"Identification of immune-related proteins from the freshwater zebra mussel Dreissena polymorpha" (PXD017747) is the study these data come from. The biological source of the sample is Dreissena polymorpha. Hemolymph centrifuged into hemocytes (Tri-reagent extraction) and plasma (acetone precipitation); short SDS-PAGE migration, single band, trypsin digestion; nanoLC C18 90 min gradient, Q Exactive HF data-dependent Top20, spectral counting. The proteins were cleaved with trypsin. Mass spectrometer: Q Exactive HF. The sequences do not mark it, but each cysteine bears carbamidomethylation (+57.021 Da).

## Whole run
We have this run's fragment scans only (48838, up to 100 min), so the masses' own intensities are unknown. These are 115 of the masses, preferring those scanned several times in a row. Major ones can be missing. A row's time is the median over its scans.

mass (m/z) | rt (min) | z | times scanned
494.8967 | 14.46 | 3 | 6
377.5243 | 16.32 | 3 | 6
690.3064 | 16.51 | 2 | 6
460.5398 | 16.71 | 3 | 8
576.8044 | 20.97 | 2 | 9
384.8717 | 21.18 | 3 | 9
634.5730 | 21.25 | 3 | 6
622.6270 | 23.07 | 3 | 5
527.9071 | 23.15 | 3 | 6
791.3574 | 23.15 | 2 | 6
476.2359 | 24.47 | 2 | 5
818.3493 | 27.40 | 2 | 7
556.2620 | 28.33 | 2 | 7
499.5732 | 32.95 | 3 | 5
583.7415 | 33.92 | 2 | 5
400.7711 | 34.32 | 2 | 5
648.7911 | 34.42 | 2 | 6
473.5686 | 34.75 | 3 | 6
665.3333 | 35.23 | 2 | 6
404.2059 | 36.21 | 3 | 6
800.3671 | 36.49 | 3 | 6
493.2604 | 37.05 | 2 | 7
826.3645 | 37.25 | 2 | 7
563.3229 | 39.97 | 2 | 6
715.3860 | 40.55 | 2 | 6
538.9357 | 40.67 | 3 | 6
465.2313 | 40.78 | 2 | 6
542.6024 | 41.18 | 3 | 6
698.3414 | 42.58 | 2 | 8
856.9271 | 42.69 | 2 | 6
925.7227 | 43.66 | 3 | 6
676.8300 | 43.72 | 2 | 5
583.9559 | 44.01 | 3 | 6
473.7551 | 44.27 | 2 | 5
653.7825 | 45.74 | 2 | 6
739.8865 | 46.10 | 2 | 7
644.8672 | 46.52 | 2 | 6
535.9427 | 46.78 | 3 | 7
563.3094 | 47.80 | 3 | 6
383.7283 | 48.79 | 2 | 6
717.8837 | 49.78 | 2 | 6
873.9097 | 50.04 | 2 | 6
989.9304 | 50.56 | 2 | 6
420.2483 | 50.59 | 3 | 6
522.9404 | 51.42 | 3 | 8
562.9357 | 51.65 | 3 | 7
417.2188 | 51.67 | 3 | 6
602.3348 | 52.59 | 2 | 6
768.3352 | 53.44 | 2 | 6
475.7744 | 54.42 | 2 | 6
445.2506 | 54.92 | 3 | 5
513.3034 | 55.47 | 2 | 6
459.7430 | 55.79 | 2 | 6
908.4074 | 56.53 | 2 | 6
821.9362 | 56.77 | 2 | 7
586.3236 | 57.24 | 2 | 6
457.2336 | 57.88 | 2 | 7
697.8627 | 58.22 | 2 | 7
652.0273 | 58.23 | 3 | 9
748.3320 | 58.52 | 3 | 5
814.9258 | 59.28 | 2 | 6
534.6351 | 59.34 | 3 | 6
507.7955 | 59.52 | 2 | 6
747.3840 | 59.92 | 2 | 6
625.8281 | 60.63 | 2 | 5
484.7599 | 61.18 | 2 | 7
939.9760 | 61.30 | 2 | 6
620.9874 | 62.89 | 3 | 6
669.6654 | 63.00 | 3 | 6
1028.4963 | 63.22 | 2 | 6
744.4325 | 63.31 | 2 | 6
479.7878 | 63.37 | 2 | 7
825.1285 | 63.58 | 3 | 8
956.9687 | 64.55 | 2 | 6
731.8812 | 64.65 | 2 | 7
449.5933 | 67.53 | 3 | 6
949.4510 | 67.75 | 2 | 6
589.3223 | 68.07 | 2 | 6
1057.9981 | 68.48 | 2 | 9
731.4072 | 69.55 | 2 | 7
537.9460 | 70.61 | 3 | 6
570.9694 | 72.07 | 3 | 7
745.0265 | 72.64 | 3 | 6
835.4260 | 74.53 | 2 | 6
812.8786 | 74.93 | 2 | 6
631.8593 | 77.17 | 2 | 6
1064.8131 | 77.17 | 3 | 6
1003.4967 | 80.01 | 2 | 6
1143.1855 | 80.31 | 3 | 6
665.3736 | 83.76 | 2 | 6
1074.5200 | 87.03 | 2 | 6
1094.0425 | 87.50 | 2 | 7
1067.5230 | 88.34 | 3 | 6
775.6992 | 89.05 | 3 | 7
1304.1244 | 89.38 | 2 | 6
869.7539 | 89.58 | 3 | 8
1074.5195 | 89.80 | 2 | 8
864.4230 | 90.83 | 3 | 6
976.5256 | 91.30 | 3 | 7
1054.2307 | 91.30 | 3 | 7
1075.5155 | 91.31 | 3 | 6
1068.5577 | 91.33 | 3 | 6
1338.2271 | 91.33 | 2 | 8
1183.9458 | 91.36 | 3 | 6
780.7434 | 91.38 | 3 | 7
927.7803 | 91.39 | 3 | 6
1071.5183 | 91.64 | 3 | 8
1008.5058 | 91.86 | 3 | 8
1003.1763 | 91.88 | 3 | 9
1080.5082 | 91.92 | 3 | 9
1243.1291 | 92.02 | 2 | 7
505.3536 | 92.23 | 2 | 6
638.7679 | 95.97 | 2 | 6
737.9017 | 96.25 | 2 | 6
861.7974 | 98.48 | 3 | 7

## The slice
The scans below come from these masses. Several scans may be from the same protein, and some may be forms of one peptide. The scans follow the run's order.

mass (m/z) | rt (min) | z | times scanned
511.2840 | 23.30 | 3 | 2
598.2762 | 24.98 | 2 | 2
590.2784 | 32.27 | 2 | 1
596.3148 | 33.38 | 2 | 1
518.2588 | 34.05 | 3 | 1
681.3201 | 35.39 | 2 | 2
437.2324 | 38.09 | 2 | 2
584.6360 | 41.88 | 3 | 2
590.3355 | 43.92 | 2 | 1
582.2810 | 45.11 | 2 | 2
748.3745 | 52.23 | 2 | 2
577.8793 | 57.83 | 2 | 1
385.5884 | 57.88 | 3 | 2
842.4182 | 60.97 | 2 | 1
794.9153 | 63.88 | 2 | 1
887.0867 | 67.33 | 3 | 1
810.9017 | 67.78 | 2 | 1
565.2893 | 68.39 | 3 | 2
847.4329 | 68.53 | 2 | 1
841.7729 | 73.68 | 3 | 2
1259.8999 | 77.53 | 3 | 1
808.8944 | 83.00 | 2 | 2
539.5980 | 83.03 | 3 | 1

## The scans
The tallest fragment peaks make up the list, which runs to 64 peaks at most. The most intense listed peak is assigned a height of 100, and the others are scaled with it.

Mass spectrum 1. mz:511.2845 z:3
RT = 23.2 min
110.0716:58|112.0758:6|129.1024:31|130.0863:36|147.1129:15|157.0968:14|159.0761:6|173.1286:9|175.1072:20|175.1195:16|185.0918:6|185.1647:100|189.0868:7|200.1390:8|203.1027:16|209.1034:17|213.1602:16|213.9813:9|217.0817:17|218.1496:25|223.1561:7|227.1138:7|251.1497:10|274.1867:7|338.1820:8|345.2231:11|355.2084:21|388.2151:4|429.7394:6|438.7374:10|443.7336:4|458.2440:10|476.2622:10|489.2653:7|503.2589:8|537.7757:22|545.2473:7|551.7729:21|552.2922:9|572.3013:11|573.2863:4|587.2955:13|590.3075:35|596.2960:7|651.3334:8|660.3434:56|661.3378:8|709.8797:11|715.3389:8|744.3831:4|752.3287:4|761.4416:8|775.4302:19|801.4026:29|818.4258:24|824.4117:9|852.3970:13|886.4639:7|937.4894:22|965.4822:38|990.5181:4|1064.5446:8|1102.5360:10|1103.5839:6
Assigned peaks:
147.1129	y1 +K
218.1496	y2 +A
355.2084	y3 +H
761.4416	y6 +RHL
438.7374	y7(2+) +D
990.5181	y8 +N
660.3434	y11(2+) +SEL
709.8797	y12(2+) +V
213.1602	b2 +LV
1064.5446	b9
129.1024	y1-18
130.0863	y1-17
200.1390	y2-18
338.1820	y3-17
429.7394	y7-18(2+)
651.3334	y11-18(2+)
185.1647	a2
110.0716	imm(H)
Match: LVSELNDRHLHAK
Assignment confidence: 99%
Source protein: VWFD domain-containing protein (DPMN_105036, A0A9D4H8U5)

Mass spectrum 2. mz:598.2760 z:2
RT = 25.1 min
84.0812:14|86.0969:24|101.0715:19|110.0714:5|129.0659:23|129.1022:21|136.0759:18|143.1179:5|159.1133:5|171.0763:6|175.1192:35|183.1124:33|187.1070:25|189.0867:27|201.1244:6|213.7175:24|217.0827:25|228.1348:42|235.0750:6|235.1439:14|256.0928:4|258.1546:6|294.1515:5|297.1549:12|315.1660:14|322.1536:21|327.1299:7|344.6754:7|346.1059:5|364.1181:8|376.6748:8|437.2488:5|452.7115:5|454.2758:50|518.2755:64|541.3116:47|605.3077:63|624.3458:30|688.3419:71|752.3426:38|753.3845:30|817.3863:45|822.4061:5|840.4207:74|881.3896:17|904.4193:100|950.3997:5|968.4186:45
Assigned peaks:
175.1192	y1 +R
322.1536	y2 +M[Oxidation]
518.2755	y4 +PV
605.3077	y5 +S
752.3426	y6 +M[Oxidation]
376.6748	y6(2+)
881.3896	y7 +E
968.4186	y8 +S
129.0659	b2 +GA
228.1348	b3 +V
315.1660	b4 +S
258.1546	y2-64
454.2758	y4-64
541.3116	y5-64
294.1515	y5-18(2+)
688.3419	y6-64
344.6754	y6-64(2+)
817.3863	y7-64
904.4193	y8-64
950.3997	y8-18
297.1549	b4-18
101.0715	a2
346.1059	internal SEM[Oxidation]-18
364.1181	internal SEM[Oxidation]
Match: GAVSEM[Oxidation]SPVM[Oxidation]R
Assignment confidence: 99%
Source protein: VWFD domain-containing protein (DPMN_105036, A0A9D4H8U5)

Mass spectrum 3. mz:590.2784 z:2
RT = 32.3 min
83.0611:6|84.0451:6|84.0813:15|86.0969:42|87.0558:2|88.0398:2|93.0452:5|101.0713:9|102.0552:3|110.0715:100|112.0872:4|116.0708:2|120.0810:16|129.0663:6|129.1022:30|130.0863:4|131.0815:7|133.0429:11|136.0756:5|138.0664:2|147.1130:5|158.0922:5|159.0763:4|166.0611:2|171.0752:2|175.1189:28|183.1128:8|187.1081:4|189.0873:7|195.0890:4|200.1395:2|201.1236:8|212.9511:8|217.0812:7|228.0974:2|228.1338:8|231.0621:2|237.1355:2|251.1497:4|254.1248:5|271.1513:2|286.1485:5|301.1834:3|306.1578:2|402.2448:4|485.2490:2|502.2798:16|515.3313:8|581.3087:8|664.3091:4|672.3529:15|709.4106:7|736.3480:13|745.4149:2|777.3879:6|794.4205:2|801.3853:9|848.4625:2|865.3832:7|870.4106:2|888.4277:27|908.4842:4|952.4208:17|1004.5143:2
Relative to scan 2, the neutral mass is about 16.00 Da lighter. The peaks in common include scan 2's b2, b3 and y1. Moved by the same mass: scan 2's y2 to 306.1578, y4 to 502.2798, y6 to 736.3480, y7 to 865.3832, y8 to 952.4208.
Assigned peaks:
175.1189	y1 +R
306.1578	y2 +M
502.2798	y4 +PV
736.3480	y6 +M[Oxidation]S
865.3832	y7 +E
952.4208	y8 +S
129.0663	b2 +GA
228.1338	b3 +V
158.0922	y1-17
485.2490	y4-17
672.3529	y6-64
801.3853	y7-64
888.4277	y8-64
101.0713	a2
200.1395	a3
84.0451	imm(E-18)
102.0552	imm(E)
112.0872	imm(R-17)
Match: GAVSEM[Oxidation]SPVMR
Assignment confidence: 99%
Source protein: VWFD domain-containing protein (DPMN_105036, A0A9D4H8U5)

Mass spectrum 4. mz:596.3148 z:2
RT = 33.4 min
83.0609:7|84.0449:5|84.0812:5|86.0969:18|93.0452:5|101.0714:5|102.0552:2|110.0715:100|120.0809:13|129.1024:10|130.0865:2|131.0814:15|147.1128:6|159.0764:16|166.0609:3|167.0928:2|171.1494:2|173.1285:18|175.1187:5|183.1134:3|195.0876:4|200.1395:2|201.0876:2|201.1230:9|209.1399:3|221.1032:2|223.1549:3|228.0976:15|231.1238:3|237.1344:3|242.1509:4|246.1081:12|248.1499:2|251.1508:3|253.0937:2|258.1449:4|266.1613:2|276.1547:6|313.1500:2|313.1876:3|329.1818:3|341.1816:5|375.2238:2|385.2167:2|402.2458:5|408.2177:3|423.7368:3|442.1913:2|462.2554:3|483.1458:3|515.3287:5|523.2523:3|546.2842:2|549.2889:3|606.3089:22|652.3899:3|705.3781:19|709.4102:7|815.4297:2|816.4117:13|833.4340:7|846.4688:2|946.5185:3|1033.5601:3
Assigned peaks:
147.1128	y1 +K
276.1547	y2 +E
375.2238	y3 +V
462.2554	y4 +S
549.2889	y5 +S
606.3089	y6 +G
705.3781	y7 +V
833.4340	y8 +Q
946.5185	y9 +L
1033.5601	y10 +S
159.0764	b2 +SA
246.1081	b3 +S
129.1024	y1-18
130.0865	y1-17
258.1449	y2-18
815.4297	y8-18
816.4117	y8-17
408.2177	y8-18(2+)
228.0976	b3-18
341.1816	b4-18
131.0814	a2
329.1818	internal SLQ
84.0449	imm(E-18)
84.0812	imm(K-17)
86.0969	imm(L/I)
101.0714	imm(Q)
102.0552	imm(E)
Match: SASLQVGSSVEK
Assignment confidence: 99%
Source protein: VWFD domain-containing protein (DPMN_105036, A0A9D4H8U5)

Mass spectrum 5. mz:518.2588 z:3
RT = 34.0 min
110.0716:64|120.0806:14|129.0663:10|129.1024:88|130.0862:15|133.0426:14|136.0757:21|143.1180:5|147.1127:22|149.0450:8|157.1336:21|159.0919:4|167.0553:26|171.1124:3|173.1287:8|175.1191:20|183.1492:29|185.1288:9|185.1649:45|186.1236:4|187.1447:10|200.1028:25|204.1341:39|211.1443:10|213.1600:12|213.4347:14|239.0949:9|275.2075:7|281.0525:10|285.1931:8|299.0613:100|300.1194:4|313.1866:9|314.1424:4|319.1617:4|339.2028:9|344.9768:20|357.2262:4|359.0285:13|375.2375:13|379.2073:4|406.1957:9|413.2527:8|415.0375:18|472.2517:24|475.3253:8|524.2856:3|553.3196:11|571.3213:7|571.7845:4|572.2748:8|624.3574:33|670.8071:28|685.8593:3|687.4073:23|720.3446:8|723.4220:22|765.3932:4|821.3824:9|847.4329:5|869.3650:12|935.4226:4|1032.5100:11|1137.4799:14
Assigned peaks:
147.1127	y1 +K
204.1341	y2 +G
319.1617	y3 +D
406.1957	y4 +S
869.3650	y8
670.8071	y12(2+)
720.3446	y13(2+) +V
213.1600	b2 +IV
285.1931	b5(2+) +SLR
129.1024	y1-18
130.0862	y1-17
186.1236	y2-18
723.4220	b7-18
185.1649	a2
357.2262	internal SLR
472.2517	internal SLRN[Deamidated]
136.0757	imm(Y)
Match: IVSLRN[Deamidated]GYENSDGK
Assignment confidence: 90%
Alternatives: IVSLRNGYEN[Deamidated]SDGK 5%
These differ only in where the modification sits.
Source protein: VWFD domain-containing protein (DPMN_105036, A0A9D4H8U5)

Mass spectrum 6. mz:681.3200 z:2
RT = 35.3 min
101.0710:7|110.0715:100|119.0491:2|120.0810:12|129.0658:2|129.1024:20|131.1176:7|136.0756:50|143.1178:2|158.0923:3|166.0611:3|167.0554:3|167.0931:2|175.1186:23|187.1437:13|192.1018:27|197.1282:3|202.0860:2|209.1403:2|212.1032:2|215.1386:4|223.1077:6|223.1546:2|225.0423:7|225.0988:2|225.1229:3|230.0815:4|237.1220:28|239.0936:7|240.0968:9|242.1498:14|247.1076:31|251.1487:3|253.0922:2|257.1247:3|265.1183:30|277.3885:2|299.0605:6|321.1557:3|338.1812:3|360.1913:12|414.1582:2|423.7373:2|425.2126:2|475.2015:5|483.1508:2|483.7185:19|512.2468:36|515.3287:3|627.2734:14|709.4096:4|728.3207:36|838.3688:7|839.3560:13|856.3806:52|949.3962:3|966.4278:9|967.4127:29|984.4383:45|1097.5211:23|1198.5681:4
Assigned peaks:
175.1186	y1 +R
338.1812	y2 +Y
425.2126	y3 +S
512.2468	y4 +S
627.2734	y5 +D
728.3207	y6 +T
856.3806	y7 +Q
984.4383	y8 +Q
1097.5211	y9 +I
1198.5681	y10 +T
265.1183	b2 +YT
158.0923	y1-17
321.1557	y2-17
838.3688	y7-18
839.3560	y7-17
966.4278	y8-18
967.4127	y8-17
483.7185	y8-18(2+)
247.1076	b2-18
360.1913	b3-18
237.1220	a2
187.1437	internal TI-28
197.1282	internal TI-18
215.1386	internal TI
242.1498	internal IQ
257.1247	internal QQ
101.0710	imm(Q)
136.0756	imm(Y)
Match: YTIQQTDSSYR
Assignment confidence: 99%
Source protein: VWFD domain-containing protein (DPMN_105036, A0A9D4H8U5)

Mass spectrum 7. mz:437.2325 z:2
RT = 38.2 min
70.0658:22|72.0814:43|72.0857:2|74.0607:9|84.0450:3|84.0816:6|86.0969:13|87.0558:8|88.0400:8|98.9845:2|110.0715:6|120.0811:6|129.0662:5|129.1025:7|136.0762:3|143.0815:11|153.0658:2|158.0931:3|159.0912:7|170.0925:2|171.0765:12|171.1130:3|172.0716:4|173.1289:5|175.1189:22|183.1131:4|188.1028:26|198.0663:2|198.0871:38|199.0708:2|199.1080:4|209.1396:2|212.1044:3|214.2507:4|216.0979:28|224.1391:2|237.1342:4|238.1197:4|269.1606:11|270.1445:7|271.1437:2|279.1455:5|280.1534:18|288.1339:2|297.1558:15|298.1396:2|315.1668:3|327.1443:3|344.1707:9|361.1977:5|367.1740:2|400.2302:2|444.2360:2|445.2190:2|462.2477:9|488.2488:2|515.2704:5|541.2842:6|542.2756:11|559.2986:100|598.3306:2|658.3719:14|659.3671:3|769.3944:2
Assigned peaks:
175.1189	y1 +R
361.1977	y2 +W
462.2477	y3 +T
559.2986	y4 +P
280.1534	y4(2+)
658.3719	y5 +V
216.0979	b2 +NT
315.1668	b3 +V
158.0931	y1-17
344.1707	y2-17
444.2360	y3-18
445.2190	y3-17
541.2842	y4-18
542.2756	y4-17
198.0871	b2-18
199.0708	b2-17
297.1558	b3-18
298.1396	b3-17
87.0558	a1
188.1028	a2
171.1130	internal PT-28
199.1080	internal PT
288.1339	internal TW
70.0658	imm(P)
72.0814	imm(V)
74.0607	imm(T)
159.0912	imm(W)
Match: NTVPTWR
Assignment confidence: 99%
Source protein: VWFD domain-containing protein (DPMN_105036, A0A9D4H8U5)

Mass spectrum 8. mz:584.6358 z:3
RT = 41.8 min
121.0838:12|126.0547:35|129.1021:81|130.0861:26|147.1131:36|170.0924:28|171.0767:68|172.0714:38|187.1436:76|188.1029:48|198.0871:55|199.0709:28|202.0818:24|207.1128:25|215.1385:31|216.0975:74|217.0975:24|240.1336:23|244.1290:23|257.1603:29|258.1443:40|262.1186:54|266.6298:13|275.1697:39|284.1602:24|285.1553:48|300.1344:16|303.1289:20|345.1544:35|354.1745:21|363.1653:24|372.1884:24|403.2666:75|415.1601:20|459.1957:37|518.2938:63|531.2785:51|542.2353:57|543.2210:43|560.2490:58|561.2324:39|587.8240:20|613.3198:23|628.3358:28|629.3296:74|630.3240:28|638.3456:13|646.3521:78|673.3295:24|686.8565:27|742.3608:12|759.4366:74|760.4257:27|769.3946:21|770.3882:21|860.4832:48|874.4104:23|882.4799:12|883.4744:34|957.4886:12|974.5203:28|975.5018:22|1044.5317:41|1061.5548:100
Assigned peaks:
147.1131	y1 +K
275.1697	y2 +Q
403.2666	y3 +K
518.2938	y4 +D
646.3521	y5 +Q
759.4366	y6 +L
860.4832	y7 +T
974.5203	y8 +N
1061.5548	y9 +S
531.2785	y9(2+)
587.8240	y10(2+) +L
638.3456	y11(2+) +T
216.0975	b2 +QS
363.1653	b3 +F
129.1021	y1-18
130.0861	y1-17
257.1603	y2-18
258.1443	y2-17
628.3358	y5-18
629.3296	y5-17
957.4886	y8-17
1044.5317	y9-17
686.8565	y12-17(2+)
198.0871	b2-18
199.0709	b2-17
345.1544	b3-18
459.1957	b4-18
560.2490	b5-18
561.2324	b5-17
673.3295	b6-18
874.4104	b8-18
188.1029	a2
187.1436	internal TL-28
202.0818	internal SN
215.1385	internal TL
244.1290	internal DK
262.1186	internal FN
303.1289	internal SNT
372.1884	internal QDK
Match: QSFNTLSNTLQDKQK
Assignment confidence: 99%
Source protein: VWFD domain-containing protein (DPMN_105036, A0A9D4H8U5)

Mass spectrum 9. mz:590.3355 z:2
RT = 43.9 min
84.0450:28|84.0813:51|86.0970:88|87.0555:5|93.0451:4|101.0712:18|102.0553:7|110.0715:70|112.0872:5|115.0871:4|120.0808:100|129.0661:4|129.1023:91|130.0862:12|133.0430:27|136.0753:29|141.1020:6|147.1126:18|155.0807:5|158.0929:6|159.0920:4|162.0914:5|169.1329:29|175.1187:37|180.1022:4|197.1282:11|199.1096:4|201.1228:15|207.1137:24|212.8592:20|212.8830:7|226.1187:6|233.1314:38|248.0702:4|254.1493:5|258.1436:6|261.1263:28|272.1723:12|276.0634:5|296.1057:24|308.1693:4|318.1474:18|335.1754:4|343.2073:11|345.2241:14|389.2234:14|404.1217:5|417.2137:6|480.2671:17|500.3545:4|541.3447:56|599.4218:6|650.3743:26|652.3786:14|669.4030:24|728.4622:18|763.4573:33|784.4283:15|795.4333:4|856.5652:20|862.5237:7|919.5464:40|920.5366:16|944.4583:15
Assigned peaks:
175.1187	y1 +R
272.1723	y2 +P
343.2073	y3 +A
480.2671	y4 +H
650.3743	y6 +AV
763.4573	y7 +I
862.5237	y8 +V
919.5464	y9 +G
261.1263	b2 +M[Oxidation]L
318.1474	b3 +G
417.2137	b4 +V
158.0929	y1-17
197.1282	b2-64
254.1493	b3-64
233.1314	a2
389.2234	a4
308.1693	internal AVH
86.0970	imm(L/I)
110.0715	imm(H)
112.0872	imm(R-17)
Match: M[Oxidation]LGVIAVHAPR
Assignment confidence: 99%
Source protein: VWFD domain-containing protein (DPMN_105036, A0A9D4H8U5)

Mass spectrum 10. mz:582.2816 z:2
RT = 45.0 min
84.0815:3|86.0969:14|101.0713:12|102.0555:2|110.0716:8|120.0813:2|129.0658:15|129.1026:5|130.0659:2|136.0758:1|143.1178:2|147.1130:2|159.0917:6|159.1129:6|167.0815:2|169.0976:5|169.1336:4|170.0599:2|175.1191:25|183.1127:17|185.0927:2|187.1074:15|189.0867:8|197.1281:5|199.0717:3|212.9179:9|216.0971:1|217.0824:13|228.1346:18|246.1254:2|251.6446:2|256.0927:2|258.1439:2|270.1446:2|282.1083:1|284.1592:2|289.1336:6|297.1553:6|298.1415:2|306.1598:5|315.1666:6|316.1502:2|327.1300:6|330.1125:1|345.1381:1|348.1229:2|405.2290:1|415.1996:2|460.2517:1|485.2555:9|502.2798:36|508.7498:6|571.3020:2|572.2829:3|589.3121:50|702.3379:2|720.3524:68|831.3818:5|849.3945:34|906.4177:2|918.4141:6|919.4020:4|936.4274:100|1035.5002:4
Against scan 3, this peptide measures about 15.99 Da lighter. The peaks in common include that scan's b2, b3, y1, y2 and y4. Shifted by that mass: that scan's y6 to 720.3524, y7 to 849.3945, y8 to 936.4274.
Assigned peaks:
175.1191	y1 +R
306.1598	y2 +M
405.2290	y3 +V
502.2798	y4 +P
589.3121	y5 +S
720.3524	y6 +M
849.3945	y7 +E
936.4274	y8 +S
1035.5002	y9 +V
129.0658	b2 +GA
228.1346	b3 +V
315.1666	b4 +S
289.1336	y2-17
485.2555	y4-17
571.3020	y5-18
572.2829	y5-17
702.3379	y6-18
831.3818	y7-18
918.4141	y8-18
919.4020	y8-17
297.1553	b4-18
101.0713	a2
159.1129	internal VS-28
167.0815	internal SP-18
169.0976	internal VS-18
169.1336	internal PV-28
185.0927	internal SP
187.1074	internal VS
189.0867	internal SE-28
197.1281	internal PV
199.0717	internal SE-18
217.0824	internal SE
258.1439	internal AVS
284.1592	internal SPV
298.1415	internal VSE-18
316.1502	internal VSE
330.1125	internal SEM-18
348.1229	internal SEM
415.1996	internal MSPV
102.0555	imm(E)
Match: GAVSEMSPVMR
Assignment confidence: 99%
Source protein: VWFD domain-containing protein (DPMN_105036, A0A9D4H8U5)

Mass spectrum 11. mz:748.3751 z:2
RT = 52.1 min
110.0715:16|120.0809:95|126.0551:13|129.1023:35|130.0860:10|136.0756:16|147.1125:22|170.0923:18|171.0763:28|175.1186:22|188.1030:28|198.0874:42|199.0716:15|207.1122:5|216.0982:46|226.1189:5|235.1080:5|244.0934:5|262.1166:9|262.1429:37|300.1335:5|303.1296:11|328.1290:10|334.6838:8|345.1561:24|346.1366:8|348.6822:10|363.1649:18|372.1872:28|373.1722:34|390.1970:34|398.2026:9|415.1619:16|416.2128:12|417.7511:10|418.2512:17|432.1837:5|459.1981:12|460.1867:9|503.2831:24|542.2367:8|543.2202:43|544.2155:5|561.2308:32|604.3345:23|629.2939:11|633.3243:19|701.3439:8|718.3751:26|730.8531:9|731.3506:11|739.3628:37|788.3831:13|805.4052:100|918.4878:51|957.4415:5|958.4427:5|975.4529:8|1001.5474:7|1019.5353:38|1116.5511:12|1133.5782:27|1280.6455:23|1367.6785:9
Relative to scan 8, this peptide measures about 256.15 Da lighter. The peaks in common include scan 8's b2, b3 and y1. Shifted by that mass: that scan's y4 to 262.1429 (y2 here), y5 to 390.1970 (y3 here), y6 to 503.2831 (y4 here), y7 to 604.3345 (y5 here), y8 to 718.3751 (y6 here).
Assigned peaks:
147.1125	y1 +K
262.1429	y2 +D
390.1970	y3 +Q
503.2831	y4 +L
604.3345	y5 +T
718.3751	y6 +N
805.4052	y7 +S
918.4878	y8 +L
1019.5353	y9 +T
1133.5782	y10 +N
1280.6455	y11 +F
1367.6785	y12 +S
216.0982	b2 +QS
363.1649	b3 +F
129.1023	y1-18
130.0860	y1-17
372.1872	y3-18
373.1722	y3-17
701.3439	y6-17
788.3831	y7-17
1116.5511	y10-17
198.0874	b2-18
199.0716	b2-17
345.1561	b3-18
346.1366	b3-17
459.1981	b4-18
460.1867	b4-17
561.2308	b5-17
975.4529	b9-18
188.1030	a2
739.3628	parent-18(2+)
207.1122	internal SF-28
235.1080	internal SF
244.0934	internal QD
262.1166	internal FN
303.1296	internal SNT
416.2128	internal NTLS
120.0809	imm(F)
Match: QSFNTLSNTLQDK
Assignment confidence: 99%
Source protein: VWFD domain-containing protein (DPMN_105036, A0A9D4H8U5)

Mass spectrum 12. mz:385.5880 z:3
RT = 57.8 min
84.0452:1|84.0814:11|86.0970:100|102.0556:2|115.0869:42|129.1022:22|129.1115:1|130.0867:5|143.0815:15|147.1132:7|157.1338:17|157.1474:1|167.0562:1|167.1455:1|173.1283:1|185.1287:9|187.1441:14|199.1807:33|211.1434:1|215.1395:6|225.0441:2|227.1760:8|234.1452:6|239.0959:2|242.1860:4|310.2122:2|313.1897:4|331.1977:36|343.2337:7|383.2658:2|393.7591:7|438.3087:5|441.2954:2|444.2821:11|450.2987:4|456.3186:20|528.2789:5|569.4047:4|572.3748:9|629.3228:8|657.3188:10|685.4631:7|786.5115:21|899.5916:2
Assigned peaks:
147.1132	y1 +K
234.1452	y2 +S
331.1977	y3 +P
444.2821	y4 +L
685.4631	y6 +VK[Methyl]
343.2337	y6(2+)
786.5115	y7 +T
393.7591	y7(2+)
899.5916	y8 +I
450.2987	y8(2+)
143.0815	b2 +AA
129.1022	y1-18
130.0867	y1-17
313.1897	y3-18
441.2954	y8-18(2+)
115.0869	a2
157.1338	internal AL-28
185.1287	internal AL
187.1441	internal IT-28
199.1807	internal LI-28
211.1434	internal LP
215.1395	internal IT
227.1760	internal LI
242.1860	internal VK[Methyl]
456.3186	internal ITVK[Methyl]
84.0814	imm(K-17)
86.0970	imm(L/I)
Match: AALITVK[Methyl]LPSK
Assignment confidence: 50%
Alternatives: something else 50%
Source protein: VWFD domain-containing protein (DPMN_105036, A0A9D4H8U5), if the peptide is right

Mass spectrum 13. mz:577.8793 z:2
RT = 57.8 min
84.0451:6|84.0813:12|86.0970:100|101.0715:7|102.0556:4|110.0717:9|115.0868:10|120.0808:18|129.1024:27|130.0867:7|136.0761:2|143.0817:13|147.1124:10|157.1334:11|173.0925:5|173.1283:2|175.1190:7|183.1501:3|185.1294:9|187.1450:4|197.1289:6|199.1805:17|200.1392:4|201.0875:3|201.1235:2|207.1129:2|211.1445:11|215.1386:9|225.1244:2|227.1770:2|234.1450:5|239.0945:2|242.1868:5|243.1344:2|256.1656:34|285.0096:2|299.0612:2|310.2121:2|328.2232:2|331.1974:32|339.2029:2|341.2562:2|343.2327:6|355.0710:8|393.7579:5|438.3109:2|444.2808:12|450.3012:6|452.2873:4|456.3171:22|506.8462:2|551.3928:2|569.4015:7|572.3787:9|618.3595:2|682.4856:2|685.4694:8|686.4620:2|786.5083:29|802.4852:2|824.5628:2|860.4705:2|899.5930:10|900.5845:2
Assigned peaks:
147.1124	y1 +K
234.1450	y2 +S
331.1974	y3 +P
444.2808	y4 +L
343.2327	y6(2+) +VK[Methyl]
786.5083	y7 +T
393.7579	y7(2+)
899.5930	y8 +I
450.3012	y8(2+)
506.8462	y9(2+) +L
143.0817	b2 +AA
256.1656	b3 +L
824.5628	b8
129.1024	y1-18
130.0867	y1-17
452.2873	b5-18
115.0868	a2
157.1334	internal AL-28
173.1283	internal TV-28
183.1501	internal LP-28
185.1294	internal AL
187.1450	internal IT-28
197.1289	internal IT-18
199.1805	internal LI-28
201.1235	internal TV
211.1445	internal LP
215.1386	internal IT
227.1770	internal LI
242.1868	internal VK[Methyl]
310.2121	internal LIT-18
328.2232	internal LIT
456.3171	internal ITVK[Methyl]
84.0813	imm(K-17)
86.0970	imm(L/I)
Match: AALITVK[Methyl]LPSK
Assignment confidence: 55%
Alternatives: something else 45%
Source protein: VWFD domain-containing protein (DPMN_105036, A0A9D4H8U5), if the peptide is right

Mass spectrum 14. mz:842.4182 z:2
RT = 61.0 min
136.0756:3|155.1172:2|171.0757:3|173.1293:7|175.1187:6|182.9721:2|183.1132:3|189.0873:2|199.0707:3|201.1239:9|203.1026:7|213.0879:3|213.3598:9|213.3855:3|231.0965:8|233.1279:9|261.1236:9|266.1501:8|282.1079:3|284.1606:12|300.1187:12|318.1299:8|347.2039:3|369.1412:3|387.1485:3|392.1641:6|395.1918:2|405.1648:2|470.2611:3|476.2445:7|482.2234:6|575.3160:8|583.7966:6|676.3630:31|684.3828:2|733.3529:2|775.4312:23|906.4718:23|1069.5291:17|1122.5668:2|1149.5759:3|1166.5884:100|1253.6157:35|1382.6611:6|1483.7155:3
Assigned peaks:
175.1187	y1 +R
347.2039	y3 +TA
476.2445	y4 +E
575.3160	y5 +V
676.3630	y6 +T
775.4312	y7 +V
906.4718	y8 +M
1069.5291	y9 +Y
1166.5884	y10 +P
583.7966	y10(2+)
1253.6157	y11 +S
1382.6611	y12 +E
1483.7155	y13 +T
201.1239	b2 +LS
733.3529	y13-18(2+)
183.1132	b2-18
284.1606	b3-18
173.1293	a2
171.0757	internal ST-18
189.0873	internal ST
203.1026	internal TE-28
213.0879	internal TE-18
231.0965	internal TE
233.1279	internal PY-28
261.1236	internal PY
300.1187	internal STE-18
318.1299	internal STE
392.1641	internal PYM
405.1648	internal STES
136.0756	imm(Y)
Match: LSTESPYMVTVETAR
Assignment confidence: 99%
Source protein: VWFD domain-containing protein (DPMN_105036, A0A9D4H8U5)

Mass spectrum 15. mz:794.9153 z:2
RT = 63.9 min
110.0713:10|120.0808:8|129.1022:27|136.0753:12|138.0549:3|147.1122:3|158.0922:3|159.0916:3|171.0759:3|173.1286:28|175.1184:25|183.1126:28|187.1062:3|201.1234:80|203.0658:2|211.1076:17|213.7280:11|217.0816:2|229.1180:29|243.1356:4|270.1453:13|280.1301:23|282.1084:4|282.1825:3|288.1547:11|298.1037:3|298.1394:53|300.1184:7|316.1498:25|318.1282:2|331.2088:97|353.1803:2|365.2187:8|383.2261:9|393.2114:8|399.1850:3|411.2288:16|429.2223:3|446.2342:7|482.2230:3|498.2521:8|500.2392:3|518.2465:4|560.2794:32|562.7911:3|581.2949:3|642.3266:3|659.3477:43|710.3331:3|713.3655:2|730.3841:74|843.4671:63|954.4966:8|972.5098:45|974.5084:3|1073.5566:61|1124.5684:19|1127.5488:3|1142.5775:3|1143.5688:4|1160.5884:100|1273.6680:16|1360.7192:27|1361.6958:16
Assigned peaks:
175.1184	y1 +R
331.2088	y3 +GV
446.2342	y4 +D
560.2794	y5 +N
659.3477	y6 +V
730.3841	y7 +A
843.4671	y8 +L
972.5098	y9 +E
1073.5566	y10 +T
1160.5884	y11 +S
1273.6680	y12 +L
229.1180	b2 +EV
316.1498	b3 +S
158.0922	y1-17
642.3266	y6-17
954.4966	y9-18
1142.5775	y11-18
211.1076	b2-18
298.1394	b3-18
498.2521	b5-18
201.1234	a2
288.1547	a3
187.1062	internal VS
243.1356	internal EL
300.1184	internal STE-18
318.1282	internal STE
Match: EVSLSTELAVNDGVR
Assignment confidence: 99%
Source protein: VWFD domain-containing protein (DPMN_105036, A0A9D4H8U5)

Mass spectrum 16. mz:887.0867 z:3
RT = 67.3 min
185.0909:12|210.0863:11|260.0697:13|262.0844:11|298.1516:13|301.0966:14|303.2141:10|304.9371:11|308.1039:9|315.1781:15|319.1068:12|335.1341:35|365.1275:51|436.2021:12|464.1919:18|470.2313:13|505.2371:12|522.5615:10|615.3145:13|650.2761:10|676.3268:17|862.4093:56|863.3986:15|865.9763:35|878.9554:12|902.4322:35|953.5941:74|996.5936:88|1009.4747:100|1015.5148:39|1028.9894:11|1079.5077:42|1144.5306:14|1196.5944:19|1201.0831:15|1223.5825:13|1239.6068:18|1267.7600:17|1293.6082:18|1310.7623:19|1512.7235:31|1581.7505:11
Assigned peaks:
303.2141	y2 +KR
676.3268	y5 +DEE
862.4093	y6 +W
1009.4747	y7 +F
505.2371	y7(2+)
1293.6082	y10 +GNI
335.1341	b3 +NGY
Match: NGYENSDGKISSLGNIFWDEEKR isolated at M+1
Assignment confidence: 85%
Alternatives: something else 15%
Source protein: VWFD domain-containing protein (DPMN_105036, A0A9D4H8U5)

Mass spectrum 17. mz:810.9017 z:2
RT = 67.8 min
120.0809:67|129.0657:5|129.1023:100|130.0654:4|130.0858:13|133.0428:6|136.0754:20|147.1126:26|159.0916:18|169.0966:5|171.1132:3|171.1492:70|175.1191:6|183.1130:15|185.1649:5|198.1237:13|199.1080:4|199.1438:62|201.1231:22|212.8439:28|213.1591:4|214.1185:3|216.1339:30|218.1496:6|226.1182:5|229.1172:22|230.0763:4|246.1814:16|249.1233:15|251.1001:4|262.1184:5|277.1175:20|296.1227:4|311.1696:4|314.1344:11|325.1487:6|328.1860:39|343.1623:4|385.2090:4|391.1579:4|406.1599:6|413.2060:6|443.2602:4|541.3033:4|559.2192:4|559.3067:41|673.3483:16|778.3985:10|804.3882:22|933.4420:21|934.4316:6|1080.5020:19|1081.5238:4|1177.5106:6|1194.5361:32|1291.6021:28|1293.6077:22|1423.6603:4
Assigned peaks:
147.1126	y1 +K
246.1814	y2 +V
559.3067	y5 +PTD
673.3483	y6 +N
804.3882	y7 +M
933.4420	y8 +E
1080.5020	y9 +F
1194.5361	y10 +N
1293.6077	y11 +V
199.1438	b2 +VV
328.1860	b3 +E
541.3033	b5 +VN
129.1023	y1-18
130.0858	y1-17
1177.5106	y10-17
171.1492	a2
171.1132	internal PT-28
199.1080	internal PT
201.1231	internal VE-28
214.1185	internal VN
229.1172	internal VE
249.1233	internal FE-28
262.1184	internal NF
277.1175	internal FE
296.1227	internal PTD-18
314.1344	internal PTD
325.1487	internal EVN-18
343.1623	internal EVN
391.1579	internal NFE
120.0809	imm(F)
Match: VVEVNFEMNPTDVK
Assignment confidence: 99%
Source protein: VWFD domain-containing protein (DPMN_105036, A0A9D4H8U5)

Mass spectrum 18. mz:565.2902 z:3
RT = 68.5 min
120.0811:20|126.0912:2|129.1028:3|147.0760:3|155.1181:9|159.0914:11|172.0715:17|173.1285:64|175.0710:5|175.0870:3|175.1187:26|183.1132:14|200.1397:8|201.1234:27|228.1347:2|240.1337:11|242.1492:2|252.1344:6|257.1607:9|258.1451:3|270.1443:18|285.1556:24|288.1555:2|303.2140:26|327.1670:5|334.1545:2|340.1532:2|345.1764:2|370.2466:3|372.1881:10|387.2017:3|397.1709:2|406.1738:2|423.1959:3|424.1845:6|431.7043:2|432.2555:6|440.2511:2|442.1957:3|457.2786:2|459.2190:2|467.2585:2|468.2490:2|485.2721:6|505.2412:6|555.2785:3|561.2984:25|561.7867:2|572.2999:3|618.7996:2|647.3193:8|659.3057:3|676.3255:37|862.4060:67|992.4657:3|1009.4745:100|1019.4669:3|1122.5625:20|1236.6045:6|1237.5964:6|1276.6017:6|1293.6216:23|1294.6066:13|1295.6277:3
Assigned peaks:
175.1187	y1 +R
303.2140	y2 +K
432.2555	y3 +E
561.2984	y4 +E
676.3255	y5 +D
862.4060	y6 +W
431.7043	y6(2+)
1009.4745	y7 +F
505.2412	y7(2+)
1122.5625	y8 +I
561.7867	y8(2+)
1236.6045	y9 +N
618.7996	y9(2+)
1293.6216	y10 +G
647.3193	y10(2+)
201.1234	b2 +IS
288.1555	b3 +S
572.2999	b6 +LGN
659.3057	y5-17
423.1959	y6-17(2+)
1276.6017	y10-17
183.1132	b2-18
270.1443	b3-18
440.2511	b5-18
555.2785	b6-17
173.1285	a2
147.0760	internal SS-28
172.0715	internal GN
175.0710	internal SS
200.1397	internal NI-28
228.1347	internal NI
240.1337	internal EK-18
258.1451	internal EK
285.1556	internal LGN
334.1545	internal FW
345.1764	internal SSLG
372.1881	internal SLGN
120.0811	imm(F)
159.0914	imm(W)
Match: ISSLGNIFWDEEKR
Assignment confidence: 99%
Source protein: VWFD domain-containing protein (DPMN_105036, A0A9D4H8U5)

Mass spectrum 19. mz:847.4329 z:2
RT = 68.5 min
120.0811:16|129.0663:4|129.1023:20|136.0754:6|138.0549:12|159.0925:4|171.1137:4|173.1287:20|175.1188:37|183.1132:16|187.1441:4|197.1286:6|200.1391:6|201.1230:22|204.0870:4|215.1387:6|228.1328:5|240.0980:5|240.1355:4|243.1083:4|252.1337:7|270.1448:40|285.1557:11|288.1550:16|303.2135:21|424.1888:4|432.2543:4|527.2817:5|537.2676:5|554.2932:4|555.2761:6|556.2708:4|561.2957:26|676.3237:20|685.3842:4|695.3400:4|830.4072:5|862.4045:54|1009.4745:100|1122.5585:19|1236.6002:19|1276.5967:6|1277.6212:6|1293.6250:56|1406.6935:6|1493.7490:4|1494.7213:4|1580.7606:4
The same neutral mass as scan 18, in a different charge state and at about the same time. Shared peaks include that scan's y3, y4, y5, y6, y7, y8, y9 and y10.
Assigned peaks:
175.1188	y1 +R
303.2135	y2 +K
432.2543	y3 +E
561.2957	y4 +E
676.3237	y5 +D
862.4045	y6 +W
1009.4745	y7 +F
1122.5585	y8 +I
1236.6002	y9 +N
1293.6250	y10 +G
1406.6935	y11 +L
1493.7490	y12 +S
1580.7606	y13 +S
201.1230	b2 +IS
288.1550	b3 +S
685.3842	b7
1276.5967	y10-17
695.3400	y11-17(2+)
183.1132	b2-18
270.1448	b3-18
554.2932	b6-18
555.2761	b6-17
173.1287	a2
171.1137	internal LG
200.1391	internal NI-28
228.1328	internal NI
285.1557	internal LGN
120.0811	imm(F)
159.0925	imm(W)
Match: ISSLGNIFWDEEKR
Assignment confidence: 99%
Source protein: VWFD domain-containing protein (DPMN_105036, A0A9D4H8U5)

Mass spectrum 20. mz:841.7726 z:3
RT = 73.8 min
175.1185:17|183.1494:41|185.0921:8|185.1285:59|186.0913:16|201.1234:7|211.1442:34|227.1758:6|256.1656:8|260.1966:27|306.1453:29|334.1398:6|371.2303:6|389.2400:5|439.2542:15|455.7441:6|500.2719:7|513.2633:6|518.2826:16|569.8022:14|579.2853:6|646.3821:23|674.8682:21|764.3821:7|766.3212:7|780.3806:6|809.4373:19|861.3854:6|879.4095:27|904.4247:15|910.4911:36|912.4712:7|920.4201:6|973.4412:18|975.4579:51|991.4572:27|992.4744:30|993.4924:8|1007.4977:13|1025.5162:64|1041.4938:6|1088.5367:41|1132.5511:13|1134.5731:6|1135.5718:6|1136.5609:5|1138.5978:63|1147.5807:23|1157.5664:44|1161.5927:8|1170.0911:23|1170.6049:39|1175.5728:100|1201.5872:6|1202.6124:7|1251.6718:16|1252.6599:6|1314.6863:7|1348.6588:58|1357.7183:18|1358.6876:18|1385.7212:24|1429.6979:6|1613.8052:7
Assigned peaks:
260.1966	y2 +IK
389.2400	y3 +E
518.2826	y4 +E
646.3821	y5 +K
809.4373	y6 +Y
910.4911	y7 +T
455.7441	y7(2+)
1025.5162	y8 +D
513.2633	y8(2+)
1138.5978	y9 +I
569.8022	y9(2+)
1251.6718	y10 +I
674.8682	y11(2+) +P
1134.5731	y19(2+)
1170.0911	y20(2+) +A
185.1285	b2 +AI
256.1656	b3 +A
975.4579	b9
1088.5367	b10 +L
1175.5728	b11 +S
1385.7212	b13 +PI
1613.8052	b15 +ID
1132.5511	b20(2+)
371.2303	y3-18
500.2719	y4-18
1007.4977	y8-18
1161.5927	y20-17(2+)
1157.5664	b11-18
579.2853	b11-18(2+)
1147.5807	a11
1357.7183	a13
183.1494	internal PI-28
185.0921	internal SP
201.1234	internal LS
211.1442	internal PI
227.1758	internal II
439.2542	internal PIID
Match: AIASSMREELSPIIDTYKEEIK
Assignment confidence: 99%
Source protein: VWFD domain-containing protein (DPMN_105036, A0A9D4H8U5)

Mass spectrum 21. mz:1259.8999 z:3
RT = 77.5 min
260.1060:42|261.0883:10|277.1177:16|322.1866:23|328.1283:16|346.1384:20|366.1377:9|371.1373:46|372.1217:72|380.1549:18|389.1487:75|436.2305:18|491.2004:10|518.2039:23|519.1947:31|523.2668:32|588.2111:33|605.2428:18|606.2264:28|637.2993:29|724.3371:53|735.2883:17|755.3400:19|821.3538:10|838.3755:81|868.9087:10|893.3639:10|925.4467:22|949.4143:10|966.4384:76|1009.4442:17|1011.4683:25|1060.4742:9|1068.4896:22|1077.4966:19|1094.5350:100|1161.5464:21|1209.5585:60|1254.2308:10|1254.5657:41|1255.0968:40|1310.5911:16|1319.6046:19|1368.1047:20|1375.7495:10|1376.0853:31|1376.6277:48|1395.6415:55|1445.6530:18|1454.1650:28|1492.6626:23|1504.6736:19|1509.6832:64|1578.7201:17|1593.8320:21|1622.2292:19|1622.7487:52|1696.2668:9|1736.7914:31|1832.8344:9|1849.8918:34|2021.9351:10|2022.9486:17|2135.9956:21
Assigned peaks:
322.1866	y2 +FR
436.2305	y3 +N
523.2668	y4 +S
637.2993	y5 +N
724.3371	y6 +S
838.3755	y7 +N
966.4384	y8 +Q
1094.5350	y9 +K
1209.5585	y10 +D
1395.6415	y11 +W
1509.6832	y12 +N
755.3400	y12(2+)
1622.7487	y13 +L
1736.7914	y14 +N
868.9087	y14(2+)
1849.8918	y15 +L
925.4467	y15(2+)
2021.9351	y17 +GD
1011.4683	y17(2+)
2135.9956	y18 +N
1068.4896	y18(2+)
1161.5464	y20(2+) +SV
1254.5657	y22(2+) +GE
1454.1650	y26(2+)
1504.6736	y27(2+) +T
260.1060	b2 +QM
389.1487	b3 +E
821.3538	y7-17
949.4143	y8-17
1077.4966	y9-17
1492.6626	y12-17
1310.5911	y23-17(2+)
1445.6530	y26-17(2+)
371.1373	b3-18
372.1217	b3-17
518.2039	b4-18
519.1947	b4-17
605.2428	b5-18
606.2264	b5-17
1009.4442	b9-18
1254.2308	parent-17(3+)
261.0883	internal ME
277.1177	internal EF
2022.9486	y17 isotope
Match: QMEFSFTGVNEGESVNGDLNLNWDKQNSNSNFR
Assignment confidence: 99%
Source protein: VWFD domain-containing protein (DPMN_105036, A0A9D4H8U5)

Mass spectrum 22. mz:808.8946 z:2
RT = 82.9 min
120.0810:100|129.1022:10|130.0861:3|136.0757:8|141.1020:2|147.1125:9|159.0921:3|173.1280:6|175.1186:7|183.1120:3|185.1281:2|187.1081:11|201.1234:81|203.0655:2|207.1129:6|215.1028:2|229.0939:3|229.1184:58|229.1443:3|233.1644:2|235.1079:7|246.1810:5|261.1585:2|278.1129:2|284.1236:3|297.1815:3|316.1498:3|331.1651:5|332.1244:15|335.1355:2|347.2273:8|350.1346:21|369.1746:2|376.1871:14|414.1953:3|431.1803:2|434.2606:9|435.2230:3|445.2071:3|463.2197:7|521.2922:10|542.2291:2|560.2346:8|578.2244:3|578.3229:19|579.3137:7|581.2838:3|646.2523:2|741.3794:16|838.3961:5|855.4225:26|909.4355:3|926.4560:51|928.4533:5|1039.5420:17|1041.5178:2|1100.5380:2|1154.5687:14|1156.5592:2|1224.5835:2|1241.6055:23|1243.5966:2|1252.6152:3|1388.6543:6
Assigned peaks:
147.1125	y1 +K
246.1810	y2 +V
347.2273	y3 +T
434.2606	y4 +S
521.2922	y5 +S
741.3794	y7 +YG
855.4225	y8 +N
926.4560	y9 +A
1039.5420	y10 +I
1154.5687	y11 +D
1241.6055	y12 +S
1388.6543	y13 +F
229.1184	b2 +DL
376.1871	b3 +F
463.2197	b4 +S
129.1022	y1-18
130.0861	y1-17
838.3961	y8-17
909.4355	y9-17
1224.5835	y12-17
445.2071	b4-18
560.2346	b5-18
201.1234	a2
435.2230	a4
185.1281	internal IA
203.0655	internal SD
207.1129	internal FS-28
233.1644	internal LF-28
235.1079	internal FS
261.1585	internal LF
278.1129	internal NY
316.1498	internal SDI
332.1244	internal FSD-18
335.1355	internal NYG
350.1346	internal FSD
414.1953	internal DIAN
120.0810	imm(F)
136.0757	imm(Y)
Match: DLFSDIANYGSSTVK
Assignment confidence: 99%
Source protein: VWFD domain-containing protein (DPMN_105036, A0A9D4H8U5)

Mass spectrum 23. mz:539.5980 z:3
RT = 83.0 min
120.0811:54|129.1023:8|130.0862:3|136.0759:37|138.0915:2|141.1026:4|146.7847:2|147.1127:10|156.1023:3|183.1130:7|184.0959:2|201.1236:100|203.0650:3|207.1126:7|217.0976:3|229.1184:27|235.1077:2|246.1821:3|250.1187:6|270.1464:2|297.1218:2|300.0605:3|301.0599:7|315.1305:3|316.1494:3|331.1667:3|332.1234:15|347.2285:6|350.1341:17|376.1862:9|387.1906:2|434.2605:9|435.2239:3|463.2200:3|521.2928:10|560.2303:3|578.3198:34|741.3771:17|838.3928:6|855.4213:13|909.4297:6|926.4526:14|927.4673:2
The same neutral mass as scan 22, in a different charge state and at about the same time. Shared peaks include that scan's y1, y2, y3, y4, y5, y7, y8 and y9.
Assigned peaks:
147.1127	y1 +K
246.1821	y2 +V
347.2285	y3 +T
434.2605	y4 +S
521.2928	y5 +S
578.3198	y6 +G
741.3771	y7 +Y
855.4213	y8 +N
926.4526	y9 +A
229.1184	b2 +DL
376.1862	b3 +F
463.2200	b4 +S
129.1023	y1-18
130.0862	y1-17
838.3928	y8-17
909.4297	y9-17
560.2303	b5-18
201.1236	a2
435.2239	a4
203.0650	internal SD
207.1126	internal FS-28
217.0976	internal FS-18
235.1077	internal FS
316.1494	internal SDI
332.1234	internal FSD-18
350.1341	internal FSD
120.0811	imm(F)
136.0759	imm(Y)
Match: DLFSDIANYGSSTVK
Assignment confidence: 99%
Source protein: VWFD domain-containing protein (DPMN_105036, A0A9D4H8U5)

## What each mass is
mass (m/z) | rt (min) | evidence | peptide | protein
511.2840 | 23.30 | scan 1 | LVSELNDRHLHAK | VWFD domain-containing protein (A0A9D4H8U5)
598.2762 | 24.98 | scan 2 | GAVSEM[Oxidation]SPVM[Oxidation]R | VWFD domain-containing protein (A0A9D4H8U5)
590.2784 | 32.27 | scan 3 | GAVSEM[Oxidation]SPVMR | VWFD domain-containing protein (A0A9D4H8U5)
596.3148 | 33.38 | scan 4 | SASLQVGSSVEK | VWFD domain-containing protein (A0A9D4H8U5)
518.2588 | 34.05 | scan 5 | IVSLRN[Deamidated]GYENSDGK (site uncertain) | VWFD domain-containing protein (A0A9D4H8U5)
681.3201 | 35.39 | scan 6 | YTIQQTDSSYR | VWFD domain-containing protein (A0A9D4H8U5)
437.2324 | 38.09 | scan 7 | NTVPTWR | VWFD domain-containing protein (A0A9D4H8U5)
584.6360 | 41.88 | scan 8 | QSFNTLSNTLQDKQK | VWFD domain-containing protein (A0A9D4H8U5)
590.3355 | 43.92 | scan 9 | M[Oxidation]LGVIAVHAPR | VWFD domain-containing protein (A0A9D4H8U5)
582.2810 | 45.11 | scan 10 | GAVSEMSPVMR | VWFD domain-containing protein (A0A9D4H8U5)
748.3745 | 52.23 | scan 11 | QSFNTLSNTLQDK | VWFD domain-containing protein (A0A9D4H8U5)
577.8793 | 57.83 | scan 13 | AALITVK[Methyl]LPSK (uncertain) | VWFD domain-containing protein (A0A9D4H8U5), if the peptide is right
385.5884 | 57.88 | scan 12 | AALITVK[Methyl]LPSK (uncertain) | VWFD domain-containing protein (A0A9D4H8U5), if the peptide is right
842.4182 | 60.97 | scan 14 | LSTESPYMVTVETAR | VWFD domain-containing protein (A0A9D4H8U5)
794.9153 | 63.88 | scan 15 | EVSLSTELAVNDGVR | VWFD domain-containing protein (A0A9D4H8U5)
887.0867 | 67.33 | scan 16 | NGYENSDGKISSLGNIFWDEEKR isolated at M+1 | VWFD domain-containing protein (A0A9D4H8U5)
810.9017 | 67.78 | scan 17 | VVEVNFEMNPTDVK | VWFD domain-containing protein (A0A9D4H8U5)
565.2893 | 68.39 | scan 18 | ISSLGNIFWDEEKR | VWFD domain-containing protein (A0A9D4H8U5)
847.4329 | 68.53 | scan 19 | ISSLGNIFWDEEKR | VWFD domain-containing protein (A0A9D4H8U5)
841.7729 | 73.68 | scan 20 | AIASSMREELSPIIDTYKEEIK | VWFD domain-containing protein (A0A9D4H8U5)
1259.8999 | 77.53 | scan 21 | QMEFSFTGVNEGESVNGDLNLNWDKQNSNSNFR | VWFD domain-containing protein (A0A9D4H8U5)
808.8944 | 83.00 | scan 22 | DLFSDIANYGSSTVK | VWFD domain-containing protein (A0A9D4H8U5)
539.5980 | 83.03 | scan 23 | DLFSDIANYGSSTVK | VWFD domain-containing protein (A0A9D4H8U5)

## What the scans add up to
- Scans 1, 2, 3, 4, 5, 6, 7, 8, 9, 10, 11, 14, 15, 16, 17, 18, 19, 20, 21, 22 and 23: 17 peptides of VWFD domain-containing protein (DPMN_105036, A0A9D4H8U5). These scans cover residues 537-580, 608-635, 698-711, 726-740, 762-772, 829-840, 847-868, 923-935 and 941-1003 of its 1910 residues. Scans 12 and 13 may belong here too.